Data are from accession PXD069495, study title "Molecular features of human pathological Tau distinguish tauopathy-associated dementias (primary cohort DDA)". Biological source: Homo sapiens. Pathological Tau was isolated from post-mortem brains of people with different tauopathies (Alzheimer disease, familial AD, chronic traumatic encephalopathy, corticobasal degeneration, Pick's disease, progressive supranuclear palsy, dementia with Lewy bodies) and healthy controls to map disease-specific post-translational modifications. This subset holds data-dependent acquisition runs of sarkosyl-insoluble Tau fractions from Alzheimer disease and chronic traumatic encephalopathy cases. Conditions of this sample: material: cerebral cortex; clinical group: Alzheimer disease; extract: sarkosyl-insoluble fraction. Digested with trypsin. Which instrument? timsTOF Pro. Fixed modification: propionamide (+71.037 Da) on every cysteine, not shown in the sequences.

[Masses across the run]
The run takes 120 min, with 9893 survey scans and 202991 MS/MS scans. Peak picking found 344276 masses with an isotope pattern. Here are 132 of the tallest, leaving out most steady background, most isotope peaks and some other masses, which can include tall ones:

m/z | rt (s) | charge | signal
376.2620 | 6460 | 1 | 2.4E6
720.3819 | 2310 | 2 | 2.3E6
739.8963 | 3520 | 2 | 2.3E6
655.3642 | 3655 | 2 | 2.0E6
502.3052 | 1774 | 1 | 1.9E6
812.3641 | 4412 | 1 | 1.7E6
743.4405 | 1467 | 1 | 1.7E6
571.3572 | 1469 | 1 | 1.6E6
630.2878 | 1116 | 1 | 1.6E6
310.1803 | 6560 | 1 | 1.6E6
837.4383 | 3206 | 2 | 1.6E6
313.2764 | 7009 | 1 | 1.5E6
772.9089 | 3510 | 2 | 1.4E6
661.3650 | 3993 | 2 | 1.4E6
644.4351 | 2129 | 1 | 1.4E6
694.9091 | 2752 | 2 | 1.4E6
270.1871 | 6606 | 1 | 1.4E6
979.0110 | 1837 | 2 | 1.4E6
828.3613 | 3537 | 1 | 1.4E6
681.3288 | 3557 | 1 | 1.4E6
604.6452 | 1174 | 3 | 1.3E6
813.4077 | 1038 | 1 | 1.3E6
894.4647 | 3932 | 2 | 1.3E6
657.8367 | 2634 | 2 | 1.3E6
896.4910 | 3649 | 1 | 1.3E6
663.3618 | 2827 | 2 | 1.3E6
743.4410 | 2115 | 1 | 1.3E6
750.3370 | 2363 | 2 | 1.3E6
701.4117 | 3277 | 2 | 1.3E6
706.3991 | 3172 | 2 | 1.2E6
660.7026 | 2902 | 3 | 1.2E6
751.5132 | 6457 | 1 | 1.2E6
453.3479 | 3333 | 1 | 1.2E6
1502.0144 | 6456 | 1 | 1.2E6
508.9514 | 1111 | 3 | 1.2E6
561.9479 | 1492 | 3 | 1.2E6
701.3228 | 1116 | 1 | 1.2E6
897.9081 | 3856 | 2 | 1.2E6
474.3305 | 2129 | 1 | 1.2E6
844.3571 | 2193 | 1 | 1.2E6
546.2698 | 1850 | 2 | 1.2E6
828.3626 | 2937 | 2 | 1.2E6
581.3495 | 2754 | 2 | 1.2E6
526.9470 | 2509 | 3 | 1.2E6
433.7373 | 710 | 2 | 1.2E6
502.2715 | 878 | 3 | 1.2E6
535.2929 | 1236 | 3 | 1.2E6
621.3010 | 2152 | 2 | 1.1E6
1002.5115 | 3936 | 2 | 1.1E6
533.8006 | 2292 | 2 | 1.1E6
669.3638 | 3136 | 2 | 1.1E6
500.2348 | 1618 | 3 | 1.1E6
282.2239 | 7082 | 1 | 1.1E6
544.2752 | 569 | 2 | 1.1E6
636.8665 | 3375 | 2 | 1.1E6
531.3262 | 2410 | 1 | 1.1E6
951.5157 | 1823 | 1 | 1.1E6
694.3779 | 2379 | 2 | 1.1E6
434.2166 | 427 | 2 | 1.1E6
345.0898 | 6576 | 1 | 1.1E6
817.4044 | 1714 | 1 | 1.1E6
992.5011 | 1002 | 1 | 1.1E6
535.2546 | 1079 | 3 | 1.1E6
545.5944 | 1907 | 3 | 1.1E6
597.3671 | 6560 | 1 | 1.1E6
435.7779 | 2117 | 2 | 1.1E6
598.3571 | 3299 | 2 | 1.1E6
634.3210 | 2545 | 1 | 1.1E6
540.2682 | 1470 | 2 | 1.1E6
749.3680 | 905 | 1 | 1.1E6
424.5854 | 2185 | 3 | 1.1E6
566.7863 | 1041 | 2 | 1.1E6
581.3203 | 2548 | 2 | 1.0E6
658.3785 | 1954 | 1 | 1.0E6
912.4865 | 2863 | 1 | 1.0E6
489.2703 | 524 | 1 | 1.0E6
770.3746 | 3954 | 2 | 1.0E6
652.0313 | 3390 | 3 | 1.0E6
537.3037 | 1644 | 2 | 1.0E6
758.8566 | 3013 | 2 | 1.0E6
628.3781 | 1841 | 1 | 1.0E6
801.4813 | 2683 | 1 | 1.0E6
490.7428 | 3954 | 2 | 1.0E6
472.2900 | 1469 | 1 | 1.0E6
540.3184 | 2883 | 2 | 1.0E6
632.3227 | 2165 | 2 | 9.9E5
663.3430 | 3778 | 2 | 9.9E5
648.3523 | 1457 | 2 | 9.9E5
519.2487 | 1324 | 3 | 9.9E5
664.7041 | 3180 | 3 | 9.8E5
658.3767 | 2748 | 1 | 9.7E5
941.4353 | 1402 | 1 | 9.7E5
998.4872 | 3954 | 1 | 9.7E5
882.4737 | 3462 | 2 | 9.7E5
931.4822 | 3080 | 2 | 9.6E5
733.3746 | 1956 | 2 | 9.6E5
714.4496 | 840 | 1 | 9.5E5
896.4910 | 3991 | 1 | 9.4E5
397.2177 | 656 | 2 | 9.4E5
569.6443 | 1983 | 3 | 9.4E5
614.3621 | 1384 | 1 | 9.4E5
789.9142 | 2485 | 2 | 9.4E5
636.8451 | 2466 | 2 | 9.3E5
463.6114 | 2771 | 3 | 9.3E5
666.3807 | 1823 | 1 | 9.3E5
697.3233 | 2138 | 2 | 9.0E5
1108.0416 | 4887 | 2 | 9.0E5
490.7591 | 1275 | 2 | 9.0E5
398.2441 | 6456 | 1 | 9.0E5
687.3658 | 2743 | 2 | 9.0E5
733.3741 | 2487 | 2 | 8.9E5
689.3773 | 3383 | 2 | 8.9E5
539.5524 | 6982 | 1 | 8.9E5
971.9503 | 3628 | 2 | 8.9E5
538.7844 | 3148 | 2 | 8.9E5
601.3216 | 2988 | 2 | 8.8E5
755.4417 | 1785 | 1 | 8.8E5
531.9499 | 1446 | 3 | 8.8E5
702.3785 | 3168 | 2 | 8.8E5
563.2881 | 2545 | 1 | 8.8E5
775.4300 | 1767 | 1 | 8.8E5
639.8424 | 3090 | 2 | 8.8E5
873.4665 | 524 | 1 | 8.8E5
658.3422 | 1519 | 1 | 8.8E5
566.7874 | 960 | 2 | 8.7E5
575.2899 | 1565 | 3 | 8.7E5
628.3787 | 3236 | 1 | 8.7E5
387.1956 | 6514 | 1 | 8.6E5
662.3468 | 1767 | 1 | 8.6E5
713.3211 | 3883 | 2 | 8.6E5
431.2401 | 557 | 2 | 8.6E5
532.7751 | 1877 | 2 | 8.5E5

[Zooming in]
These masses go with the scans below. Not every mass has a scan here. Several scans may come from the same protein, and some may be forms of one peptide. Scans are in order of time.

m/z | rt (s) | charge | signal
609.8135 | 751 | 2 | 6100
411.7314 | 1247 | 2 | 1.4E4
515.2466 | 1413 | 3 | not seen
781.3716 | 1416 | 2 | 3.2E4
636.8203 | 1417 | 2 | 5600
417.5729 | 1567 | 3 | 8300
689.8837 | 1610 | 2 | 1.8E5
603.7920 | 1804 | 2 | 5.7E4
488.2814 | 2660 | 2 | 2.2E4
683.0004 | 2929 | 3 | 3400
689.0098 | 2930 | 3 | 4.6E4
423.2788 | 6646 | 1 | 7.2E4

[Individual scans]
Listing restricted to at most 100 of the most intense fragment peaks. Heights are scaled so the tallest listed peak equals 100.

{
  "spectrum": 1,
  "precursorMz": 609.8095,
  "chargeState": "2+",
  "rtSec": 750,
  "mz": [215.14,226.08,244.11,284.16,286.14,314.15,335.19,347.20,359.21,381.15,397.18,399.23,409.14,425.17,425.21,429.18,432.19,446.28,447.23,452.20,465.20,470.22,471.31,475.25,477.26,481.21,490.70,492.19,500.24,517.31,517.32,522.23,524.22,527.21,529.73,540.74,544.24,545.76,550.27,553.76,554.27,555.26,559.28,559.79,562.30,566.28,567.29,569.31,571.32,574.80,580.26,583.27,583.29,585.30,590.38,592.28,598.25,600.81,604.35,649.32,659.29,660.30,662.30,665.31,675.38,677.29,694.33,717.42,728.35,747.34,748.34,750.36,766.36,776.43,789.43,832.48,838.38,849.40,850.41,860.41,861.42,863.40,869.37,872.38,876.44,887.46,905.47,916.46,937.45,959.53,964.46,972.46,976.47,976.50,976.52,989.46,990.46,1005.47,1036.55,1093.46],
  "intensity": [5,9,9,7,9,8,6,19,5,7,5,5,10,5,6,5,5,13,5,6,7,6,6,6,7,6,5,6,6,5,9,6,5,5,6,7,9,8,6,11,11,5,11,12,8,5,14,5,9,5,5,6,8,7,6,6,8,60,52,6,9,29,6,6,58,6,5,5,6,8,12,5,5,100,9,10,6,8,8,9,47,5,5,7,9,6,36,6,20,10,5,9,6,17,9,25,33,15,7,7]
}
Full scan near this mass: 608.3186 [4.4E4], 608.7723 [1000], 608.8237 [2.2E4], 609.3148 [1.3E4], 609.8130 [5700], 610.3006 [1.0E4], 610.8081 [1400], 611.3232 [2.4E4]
Best candidate: QNAETASAVATR
Chance of being right: 0.99
Peak assignments: b2-NH3 at 226.08; b3 at 314.15; y3 at 347.20; b4-H2O at 425.17; y4 at 446.28; y5 at 517.31; b5-NH3 at 527.21; b5 at 544.24; b6-NH3 at 598.25; p-H2O++ at 600.81; y6 at 604.35; y7 at 675.38; y8 at 776.43; y9-H2O at 887.46; y9 at 905.47; y10 at 976.50

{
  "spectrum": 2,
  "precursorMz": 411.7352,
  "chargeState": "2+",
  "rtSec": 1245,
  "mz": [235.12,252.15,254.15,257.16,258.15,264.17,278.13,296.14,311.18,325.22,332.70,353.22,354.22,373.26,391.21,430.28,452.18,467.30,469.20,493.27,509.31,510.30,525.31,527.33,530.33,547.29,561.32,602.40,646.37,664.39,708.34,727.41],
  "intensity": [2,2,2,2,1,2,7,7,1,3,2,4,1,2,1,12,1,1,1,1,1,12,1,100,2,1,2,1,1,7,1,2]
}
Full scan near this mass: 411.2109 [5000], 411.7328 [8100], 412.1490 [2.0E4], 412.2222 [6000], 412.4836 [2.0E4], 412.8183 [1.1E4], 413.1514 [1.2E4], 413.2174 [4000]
Best candidate: SAHPGVVR
Chance of being right: 0.99
Peak assignments: int HP at 235.12; y2-NH3 at 257.16; y5++ at 264.17; b3-H2O at 278.13; b3 at 296.14; y6++ at 332.70; int PGVV at 353.22; y3 at 373.26; int HPGV at 391.21; y4 at 430.28; y5-NH3 at 510.30; y5 at 527.33; y6 at 664.39

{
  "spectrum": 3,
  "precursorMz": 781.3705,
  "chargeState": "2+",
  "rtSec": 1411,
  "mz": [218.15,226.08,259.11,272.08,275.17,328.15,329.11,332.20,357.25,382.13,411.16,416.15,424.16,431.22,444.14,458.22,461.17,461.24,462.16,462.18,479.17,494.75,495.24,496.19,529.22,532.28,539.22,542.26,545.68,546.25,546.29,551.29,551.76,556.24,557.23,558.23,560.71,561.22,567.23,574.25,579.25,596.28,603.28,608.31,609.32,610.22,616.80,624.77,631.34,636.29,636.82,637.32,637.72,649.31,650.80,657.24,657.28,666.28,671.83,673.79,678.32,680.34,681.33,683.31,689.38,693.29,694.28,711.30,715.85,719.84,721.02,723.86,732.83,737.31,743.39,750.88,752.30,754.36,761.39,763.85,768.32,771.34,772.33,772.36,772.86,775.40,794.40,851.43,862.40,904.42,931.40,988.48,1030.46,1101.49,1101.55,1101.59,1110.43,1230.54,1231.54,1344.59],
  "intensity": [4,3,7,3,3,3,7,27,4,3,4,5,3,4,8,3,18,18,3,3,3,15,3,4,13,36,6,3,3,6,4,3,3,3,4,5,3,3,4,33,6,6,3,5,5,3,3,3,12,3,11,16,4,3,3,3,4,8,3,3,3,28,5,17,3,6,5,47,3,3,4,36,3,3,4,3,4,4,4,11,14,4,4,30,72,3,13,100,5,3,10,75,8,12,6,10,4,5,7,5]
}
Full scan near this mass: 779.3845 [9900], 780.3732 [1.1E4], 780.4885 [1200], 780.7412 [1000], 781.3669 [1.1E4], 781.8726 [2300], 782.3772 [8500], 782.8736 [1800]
Best candidate: DSSGNLHGYVAEGGAK
Chance of being right: 0.99
Peak assignments: b3-H2O at 272.08; y3 at 275.17; b4-H2O at 329.11; y4 at 332.20; b5-NH3 at 444.14; b5 at 461.17; y5 at 461.24; y10++ at 494.75; y6 at 532.28; a6 at 546.25; y11++ at 551.29; b6-H2O at 556.24; b6-NH3 at 557.23; b6 at 574.25; y12++ at 608.31; y7 at 631.34; y13++ at 636.82; y14-NH3++ at 671.83; y14++ at 680.34; a7 at 683.31; b7-H2O at 693.29; b7-NH3 at 694.28; b7 at 711.30; y15++ at 723.86; b8 at 768.32; p-H2O++ at 772.36; p-NH3++ at 772.86; y8 at 794.40; y9 at 851.43; b9 at 931.40; y10 at 988.48; b10 at 1030.46; b11 at 1101.49; y11 at 1101.55; b12 at 1230.54; b12 M+1 at 1231.54; b14 at 1344.59

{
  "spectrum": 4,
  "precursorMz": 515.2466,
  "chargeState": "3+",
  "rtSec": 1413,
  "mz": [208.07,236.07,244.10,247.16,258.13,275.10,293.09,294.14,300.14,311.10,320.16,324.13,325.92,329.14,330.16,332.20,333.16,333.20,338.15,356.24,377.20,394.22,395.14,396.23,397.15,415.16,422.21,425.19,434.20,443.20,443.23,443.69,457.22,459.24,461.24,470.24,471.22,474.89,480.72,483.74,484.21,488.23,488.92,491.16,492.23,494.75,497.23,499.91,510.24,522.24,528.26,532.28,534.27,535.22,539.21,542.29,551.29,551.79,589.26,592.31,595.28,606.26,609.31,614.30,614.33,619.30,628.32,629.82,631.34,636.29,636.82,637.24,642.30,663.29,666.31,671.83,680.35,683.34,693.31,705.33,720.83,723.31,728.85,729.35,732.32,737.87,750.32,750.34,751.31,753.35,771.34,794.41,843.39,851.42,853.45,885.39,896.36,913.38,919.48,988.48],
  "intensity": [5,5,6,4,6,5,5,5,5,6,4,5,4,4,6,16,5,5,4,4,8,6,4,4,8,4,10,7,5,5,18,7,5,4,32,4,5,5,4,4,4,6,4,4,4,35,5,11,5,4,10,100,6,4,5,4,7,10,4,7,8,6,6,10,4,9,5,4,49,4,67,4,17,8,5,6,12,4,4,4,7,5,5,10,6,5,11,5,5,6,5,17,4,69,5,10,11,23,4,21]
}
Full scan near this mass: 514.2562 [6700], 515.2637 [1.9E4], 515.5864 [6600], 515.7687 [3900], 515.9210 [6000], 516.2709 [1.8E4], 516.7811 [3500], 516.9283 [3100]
Best candidate: DS(-18.01)SGNLHGYVAEGGAK
Chance of being right: 0.35
Could also be: D(-18.01)SSGNLHGYVAEGGAK, probability 0.35; DSS(-18.01)GNLHGYVAEGGAK, probability 0.15
Peak assignments, taking the likeliest candidate: a3 at 244.10; y6-NH3++ at 258.13; b4-H2O at 311.10; int GYV at 320.16; y4 at 332.20; b7-H2O++ at 338.15; y5-H2O at 443.23; int HGYV at 457.22; y5 at 461.24; y10++ at 494.75; y6 at 532.28; b6-NH3 at 539.21; y11-H2O++ at 542.29; y11++ at 551.29; y13-NH3++ at 628.32; y7 at 631.34; y13++ at 636.82; y14-NH3++ at 671.83; b7 at 693.31; b8-H2O at 732.32; b8 at 750.32; y8 at 794.41; y9 at 851.42; a9 at 885.39; b9-NH3 at 896.36; b9 at 913.38; y10 at 988.48

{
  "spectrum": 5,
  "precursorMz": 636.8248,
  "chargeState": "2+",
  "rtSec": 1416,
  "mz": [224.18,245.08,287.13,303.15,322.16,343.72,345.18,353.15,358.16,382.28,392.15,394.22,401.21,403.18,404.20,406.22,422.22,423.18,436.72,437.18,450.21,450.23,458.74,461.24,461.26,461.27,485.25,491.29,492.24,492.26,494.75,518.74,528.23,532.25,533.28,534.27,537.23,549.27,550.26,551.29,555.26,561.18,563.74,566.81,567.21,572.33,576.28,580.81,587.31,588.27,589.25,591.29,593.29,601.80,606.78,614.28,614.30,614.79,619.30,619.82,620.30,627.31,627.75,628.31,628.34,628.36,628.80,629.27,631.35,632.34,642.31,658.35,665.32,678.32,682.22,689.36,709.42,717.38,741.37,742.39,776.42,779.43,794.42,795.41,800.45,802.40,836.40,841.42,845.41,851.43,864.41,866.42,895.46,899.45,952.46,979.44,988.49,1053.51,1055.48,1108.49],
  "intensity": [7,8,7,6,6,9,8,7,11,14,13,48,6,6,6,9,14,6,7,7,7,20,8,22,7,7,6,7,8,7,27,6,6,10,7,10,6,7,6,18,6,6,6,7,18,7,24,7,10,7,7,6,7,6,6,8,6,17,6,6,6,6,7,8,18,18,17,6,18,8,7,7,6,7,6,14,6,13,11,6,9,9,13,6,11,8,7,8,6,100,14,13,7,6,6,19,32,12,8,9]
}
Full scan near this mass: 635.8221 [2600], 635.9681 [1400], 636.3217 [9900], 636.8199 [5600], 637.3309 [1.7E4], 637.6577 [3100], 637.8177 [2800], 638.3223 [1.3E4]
Against scan 3, the neutral mass is about 289.09 Da lighter. The two peak together, so the shorter may have broken off the longer in the ion source. The peaks in common include scan 3's y5, y7, y8, y9, y10, y10++ and y11++. Moved by the same mass: scan 3's b7 to 422.22 (b4 here), b9 to 642.31 (b6 here), b10 to 741.37 (b7 here), b14 to 1055.48 (b11 here).
Best candidate: GNLHGYVAEGGAK
Chance of being right: 0.99
Peak assignments: a4 at 394.22; b4-H2O at 404.20; b4 at 422.22; y5 at 461.24; y10++ at 494.75; y11++ at 551.29; b12-NH3++ at 555.26; p-NH3++ at 628.31; y7 at 631.35; b6 at 642.31; b7 at 741.37; y8 at 794.42; y9 at 851.43; y10 at 988.49; b11 at 1055.48

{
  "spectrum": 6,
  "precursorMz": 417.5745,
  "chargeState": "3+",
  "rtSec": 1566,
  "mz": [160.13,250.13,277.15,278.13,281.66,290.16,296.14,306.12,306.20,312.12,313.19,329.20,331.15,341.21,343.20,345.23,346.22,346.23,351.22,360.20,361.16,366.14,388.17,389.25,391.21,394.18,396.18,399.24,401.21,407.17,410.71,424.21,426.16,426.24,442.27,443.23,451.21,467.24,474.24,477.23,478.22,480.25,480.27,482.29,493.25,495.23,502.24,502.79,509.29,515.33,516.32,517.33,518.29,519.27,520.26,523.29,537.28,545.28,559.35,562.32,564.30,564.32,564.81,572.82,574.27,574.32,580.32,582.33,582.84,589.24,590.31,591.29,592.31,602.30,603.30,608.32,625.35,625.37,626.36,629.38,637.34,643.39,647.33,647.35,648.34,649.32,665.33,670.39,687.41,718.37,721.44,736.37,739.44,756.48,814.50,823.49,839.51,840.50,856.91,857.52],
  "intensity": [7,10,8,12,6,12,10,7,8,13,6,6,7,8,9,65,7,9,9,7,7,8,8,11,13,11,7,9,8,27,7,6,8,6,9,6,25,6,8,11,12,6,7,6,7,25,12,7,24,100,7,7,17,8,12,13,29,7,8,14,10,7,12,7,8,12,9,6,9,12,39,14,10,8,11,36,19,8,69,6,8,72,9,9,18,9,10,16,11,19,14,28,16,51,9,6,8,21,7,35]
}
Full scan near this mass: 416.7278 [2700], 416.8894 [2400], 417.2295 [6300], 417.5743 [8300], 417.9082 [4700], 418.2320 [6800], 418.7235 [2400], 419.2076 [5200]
Best candidate: AQGHTLQVAGLR
Chance of being right: 0.90
Peak assignments: int GHT-H2O at 278.13; int GHT at 296.14; y3 at 345.23; b4 at 394.18; y4-NH3 at 399.24; int TLQV at 442.27; b5-H2O at 477.23; b5 at 495.23; y5 at 515.33; a6 at 580.32; b6-H2O at 590.31; b6-NH3 at 591.29; b6 at 608.32; y6-NH3 at 626.36; y6 at 643.39; b7-H2O at 718.37; b7 at 736.37; y7-NH3 at 739.44; y7 at 756.48; y8-H2O at 839.51; y8-NH3 at 840.50; y8 at 857.52

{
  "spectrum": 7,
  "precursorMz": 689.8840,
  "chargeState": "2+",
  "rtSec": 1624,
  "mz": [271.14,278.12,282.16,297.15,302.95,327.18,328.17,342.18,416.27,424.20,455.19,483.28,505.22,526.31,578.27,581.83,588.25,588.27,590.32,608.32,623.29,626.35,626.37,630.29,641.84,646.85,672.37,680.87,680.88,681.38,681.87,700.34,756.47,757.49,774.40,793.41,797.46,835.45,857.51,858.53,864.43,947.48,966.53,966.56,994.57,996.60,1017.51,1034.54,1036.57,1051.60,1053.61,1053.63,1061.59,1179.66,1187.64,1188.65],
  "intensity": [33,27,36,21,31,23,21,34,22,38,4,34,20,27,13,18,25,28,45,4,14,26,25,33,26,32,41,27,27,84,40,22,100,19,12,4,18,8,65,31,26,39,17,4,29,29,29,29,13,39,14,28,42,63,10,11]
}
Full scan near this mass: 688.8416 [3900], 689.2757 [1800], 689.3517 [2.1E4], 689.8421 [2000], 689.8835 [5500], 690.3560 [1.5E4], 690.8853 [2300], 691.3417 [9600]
Compared with scan 6, the neutral mass is about 128.05 Da heavier. Recurring here: scan 6's y7 and y8. Moved by the same mass: that scan's b5 to 623.29 (b6 here), b7 to 864.43 (b8 here).
Best candidate: QAQGHTLQVAGLR
Chance of being right: 0.99
Peak assignments: b8-NH3++ at 424.20; b5-NH3 at 505.22; y10++ at 526.31; y11-NH3++ at 581.83; y11++ at 590.32; b6 at 623.29; y6-NH3 at 626.37; p-H2O++ at 680.87; p-NH3++ at 681.38; y7 at 756.47; y8 at 857.51; b8 at 864.43; y9 at 994.57; b10-NH3 at 1017.51; b10 at 1034.54; y10 at 1051.60; y11 at 1179.66

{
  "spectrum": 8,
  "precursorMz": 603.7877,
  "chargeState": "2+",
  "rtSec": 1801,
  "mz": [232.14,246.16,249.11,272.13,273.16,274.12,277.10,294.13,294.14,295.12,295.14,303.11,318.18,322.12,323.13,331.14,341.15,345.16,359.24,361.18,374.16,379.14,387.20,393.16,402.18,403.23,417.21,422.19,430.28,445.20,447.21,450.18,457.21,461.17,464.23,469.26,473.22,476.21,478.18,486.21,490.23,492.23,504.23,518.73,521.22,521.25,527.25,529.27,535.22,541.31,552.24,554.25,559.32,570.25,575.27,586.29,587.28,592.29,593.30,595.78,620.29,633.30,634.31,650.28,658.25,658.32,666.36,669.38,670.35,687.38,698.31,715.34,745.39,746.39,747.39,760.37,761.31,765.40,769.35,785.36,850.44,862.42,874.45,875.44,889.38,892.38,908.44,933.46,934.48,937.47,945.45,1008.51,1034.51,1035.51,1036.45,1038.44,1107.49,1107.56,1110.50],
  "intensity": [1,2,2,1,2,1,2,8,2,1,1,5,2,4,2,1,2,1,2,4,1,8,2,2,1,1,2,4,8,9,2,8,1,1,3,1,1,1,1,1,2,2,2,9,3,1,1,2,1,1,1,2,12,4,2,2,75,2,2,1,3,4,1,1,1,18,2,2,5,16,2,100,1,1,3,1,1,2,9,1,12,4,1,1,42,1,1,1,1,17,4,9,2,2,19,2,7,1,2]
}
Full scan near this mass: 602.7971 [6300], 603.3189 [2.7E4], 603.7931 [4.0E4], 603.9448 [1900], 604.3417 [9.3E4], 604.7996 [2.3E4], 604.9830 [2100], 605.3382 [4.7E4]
Best candidate: VAFCGAPEEGR
Chance of being right: 0.99
Peak assignments: y2 at 232.14; int FC-CO at 294.13; y5++ at 294.14; int CGA at 303.11; b3 at 318.18; int FC at 322.12; y3 at 361.18; int FCG at 379.14; int AFC at 393.16; y8++ at 445.20; int AFCG at 450.18; a4 at 464.23; y4 at 490.23; b4 at 492.23; y9++ at 518.73; y10++ at 554.25; y5-NH3 at 570.25; y5 at 587.28; a6 at 592.29; b6 at 620.29; y6 at 658.32; y7-NH3 at 698.31; y7 at 715.34; y8 at 889.38; y9 at 1036.45; y10 at 1107.49

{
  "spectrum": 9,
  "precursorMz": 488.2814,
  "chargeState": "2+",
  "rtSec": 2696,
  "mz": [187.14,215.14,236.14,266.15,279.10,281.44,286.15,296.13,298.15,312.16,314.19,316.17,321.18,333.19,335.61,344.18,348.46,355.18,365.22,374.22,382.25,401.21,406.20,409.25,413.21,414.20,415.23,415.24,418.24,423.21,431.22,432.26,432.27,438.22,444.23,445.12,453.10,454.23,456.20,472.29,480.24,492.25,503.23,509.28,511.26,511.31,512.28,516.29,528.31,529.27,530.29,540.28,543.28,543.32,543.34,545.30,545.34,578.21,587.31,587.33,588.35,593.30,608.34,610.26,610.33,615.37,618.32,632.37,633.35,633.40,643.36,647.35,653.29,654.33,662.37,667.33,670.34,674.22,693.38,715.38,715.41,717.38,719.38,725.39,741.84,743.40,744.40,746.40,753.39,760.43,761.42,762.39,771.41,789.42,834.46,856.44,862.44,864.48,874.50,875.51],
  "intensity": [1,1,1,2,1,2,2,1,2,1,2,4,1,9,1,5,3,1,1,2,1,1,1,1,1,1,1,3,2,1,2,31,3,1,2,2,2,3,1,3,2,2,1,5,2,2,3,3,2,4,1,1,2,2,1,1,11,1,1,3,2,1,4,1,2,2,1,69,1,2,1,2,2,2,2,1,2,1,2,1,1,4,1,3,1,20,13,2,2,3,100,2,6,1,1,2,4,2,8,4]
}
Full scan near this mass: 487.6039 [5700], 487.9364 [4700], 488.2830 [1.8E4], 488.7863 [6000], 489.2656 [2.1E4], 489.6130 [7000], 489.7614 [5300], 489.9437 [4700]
Best candidate: TLESLVTGR
Chance of being right: 0.99
Peak assignments: y3-NH3 at 316.17; y3 at 333.19; b3 at 344.18; b4-H2O at 413.21; y4-NH3 at 415.23; b4 at 431.22; y4 at 432.26; y5-NH3 at 528.31; y5 at 545.34; y6 at 632.37; y7-H2O at 743.40; y7-NH3 at 744.40; y7 at 761.42; y8 at 874.50

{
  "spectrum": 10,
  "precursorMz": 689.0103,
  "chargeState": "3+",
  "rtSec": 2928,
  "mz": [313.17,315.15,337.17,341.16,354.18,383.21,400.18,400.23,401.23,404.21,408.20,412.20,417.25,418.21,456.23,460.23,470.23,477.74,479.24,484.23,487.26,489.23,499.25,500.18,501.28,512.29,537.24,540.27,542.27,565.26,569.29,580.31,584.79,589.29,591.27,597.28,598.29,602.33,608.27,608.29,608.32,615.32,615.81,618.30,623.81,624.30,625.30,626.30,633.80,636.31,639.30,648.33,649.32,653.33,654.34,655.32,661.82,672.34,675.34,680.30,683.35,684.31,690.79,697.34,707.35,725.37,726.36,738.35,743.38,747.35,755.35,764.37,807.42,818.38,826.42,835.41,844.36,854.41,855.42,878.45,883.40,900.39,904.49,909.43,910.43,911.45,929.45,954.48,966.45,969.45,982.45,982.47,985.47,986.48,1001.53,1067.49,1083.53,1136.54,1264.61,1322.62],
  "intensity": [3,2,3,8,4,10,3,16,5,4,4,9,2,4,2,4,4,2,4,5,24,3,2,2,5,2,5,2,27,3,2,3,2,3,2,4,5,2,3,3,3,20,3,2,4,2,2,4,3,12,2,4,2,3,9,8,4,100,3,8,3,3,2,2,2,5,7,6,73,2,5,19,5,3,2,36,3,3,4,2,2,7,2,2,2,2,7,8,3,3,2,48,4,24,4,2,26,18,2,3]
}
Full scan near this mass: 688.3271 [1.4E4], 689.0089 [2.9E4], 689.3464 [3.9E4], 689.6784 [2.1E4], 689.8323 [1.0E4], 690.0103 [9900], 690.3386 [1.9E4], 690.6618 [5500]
Best candidate: GAVEAAHQAFPGWAGQSPGAR
Chance of being right: 0.99
Peak assignments: int GWA at 315.15; int PGW at 341.16; y4-NH3 at 383.21; y4 at 400.23; int AAHQ at 408.20; int PGWA at 412.20; b9++ at 418.21; y9-H2O++ at 456.23; y5-NH3 at 470.23; int HQAF at 484.23; y5 at 487.26; b6 at 499.25; b11++ at 540.27; y11++ at 542.27; int PGWAGQ at 597.28; y6-NH3 at 598.29; a7 at 608.32; y6 at 615.32; y12++ at 615.81; b7-H2O at 618.30; b7 at 636.31; y7-H2O at 654.34; y7-NH3 at 655.32; b13++ at 661.82; y7 at 672.34; b14++ at 697.34; y8-H2O at 725.37; y8-NH3 at 726.36; y8 at 743.38; b8-NH3 at 747.35; b8 at 764.37; b9-NH3 at 818.38; b9 at 835.41; b19++ at 910.43; y9-H2O at 911.45; y9 at 929.45; a10 at 954.48; y10-NH3 at 969.45; b10 at 982.47; y10 at 986.48; y11 at 1083.53; b12 at 1136.54; b13 at 1322.62

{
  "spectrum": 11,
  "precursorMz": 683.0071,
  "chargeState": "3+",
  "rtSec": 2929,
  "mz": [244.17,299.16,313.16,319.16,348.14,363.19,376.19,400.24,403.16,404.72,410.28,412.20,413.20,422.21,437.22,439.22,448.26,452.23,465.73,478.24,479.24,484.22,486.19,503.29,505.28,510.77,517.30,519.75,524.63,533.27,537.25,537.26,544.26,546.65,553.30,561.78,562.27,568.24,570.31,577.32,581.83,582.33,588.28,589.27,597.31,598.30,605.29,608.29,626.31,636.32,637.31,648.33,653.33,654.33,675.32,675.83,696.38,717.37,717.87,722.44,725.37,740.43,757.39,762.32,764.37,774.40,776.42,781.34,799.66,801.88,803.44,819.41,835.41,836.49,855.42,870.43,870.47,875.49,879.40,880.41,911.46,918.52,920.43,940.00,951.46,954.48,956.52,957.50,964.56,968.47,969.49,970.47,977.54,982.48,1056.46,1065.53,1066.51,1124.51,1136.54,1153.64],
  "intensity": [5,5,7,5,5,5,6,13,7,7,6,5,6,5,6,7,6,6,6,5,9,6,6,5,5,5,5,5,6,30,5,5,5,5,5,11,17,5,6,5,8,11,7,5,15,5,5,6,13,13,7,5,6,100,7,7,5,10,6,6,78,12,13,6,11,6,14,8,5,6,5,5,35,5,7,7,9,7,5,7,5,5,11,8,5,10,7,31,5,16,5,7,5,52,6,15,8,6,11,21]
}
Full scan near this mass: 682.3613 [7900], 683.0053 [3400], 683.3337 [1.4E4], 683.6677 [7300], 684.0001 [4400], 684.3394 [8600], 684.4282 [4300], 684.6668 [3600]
Against scan 10, this peptide measures about 18.01 Da lighter. Recurring here: scan 10's b7, b8, b9, b10, b12 and y4. Moved by the same mass: scan 10's y6 to 597.31, y7 to 654.33, y8 to 725.37, y9 to 911.46, y10 to 968.47.
Best candidate: GAVEAAHQAFPGWAGQS(-18.01)PGAR
Chance of being right: 0.90
Peak assignments: y6++ at 299.16; y7-NH3++ at 319.16; y8++ at 363.19; y4 at 400.24; int PGWA at 412.20; y5-NH3 at 452.23; y11++ at 533.27; y6 at 597.31; b7 at 636.32; y7-NH3 at 637.31; y7 at 654.33; y8 at 725.37; b8 at 764.37; y16-NH3++ at 801.88; b9 at 835.41; y9 at 911.46; y10-NH3 at 951.46; a10 at 954.48; y10 at 968.47; b10 at 982.48; y11 at 1065.53; b12 at 1136.54

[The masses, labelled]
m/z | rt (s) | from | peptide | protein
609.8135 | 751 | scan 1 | QNAETASAVATR | NCOA7
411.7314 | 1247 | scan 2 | SAHPGVVR | ALDH16A1
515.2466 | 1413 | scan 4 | DS(-18.01)SGNLHGYVAEGGAK (site uncertain) | ALDH16A1
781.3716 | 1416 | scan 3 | DSSGNLHGYVAEGGAK | ALDH16A1
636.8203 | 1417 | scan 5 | GNLHGYVAEGGAK | ALDH16A1
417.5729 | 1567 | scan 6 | AQGHTLQVAGLR | ALDH16A1
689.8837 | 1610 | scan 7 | QAQGHTLQVAGLR | ALDH16A1
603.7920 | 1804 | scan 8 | VAFCGAPEEGR | ALDH16A1
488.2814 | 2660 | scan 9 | TLESLVTGR | ALDH16A1
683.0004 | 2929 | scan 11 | GAVEAAHQAFPGWAGQS(-18.01)PGAR | ALDH16A1
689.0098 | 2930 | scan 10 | GAVEAAHQAFPGWAGQSPGAR | ALDH16A1
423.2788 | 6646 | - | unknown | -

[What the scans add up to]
- Scans 2, 3, 4, 5, 6, 7, 8, 9, 10 and 11: 8 peptides of Aldehyde dehydrogenase family 16 member A1 (ALDH16A1, Q8IZ83). These scans cover residues 94-101, 121-129, 246-256, 549-564, 568-588 and 639-651 of its 802 residues.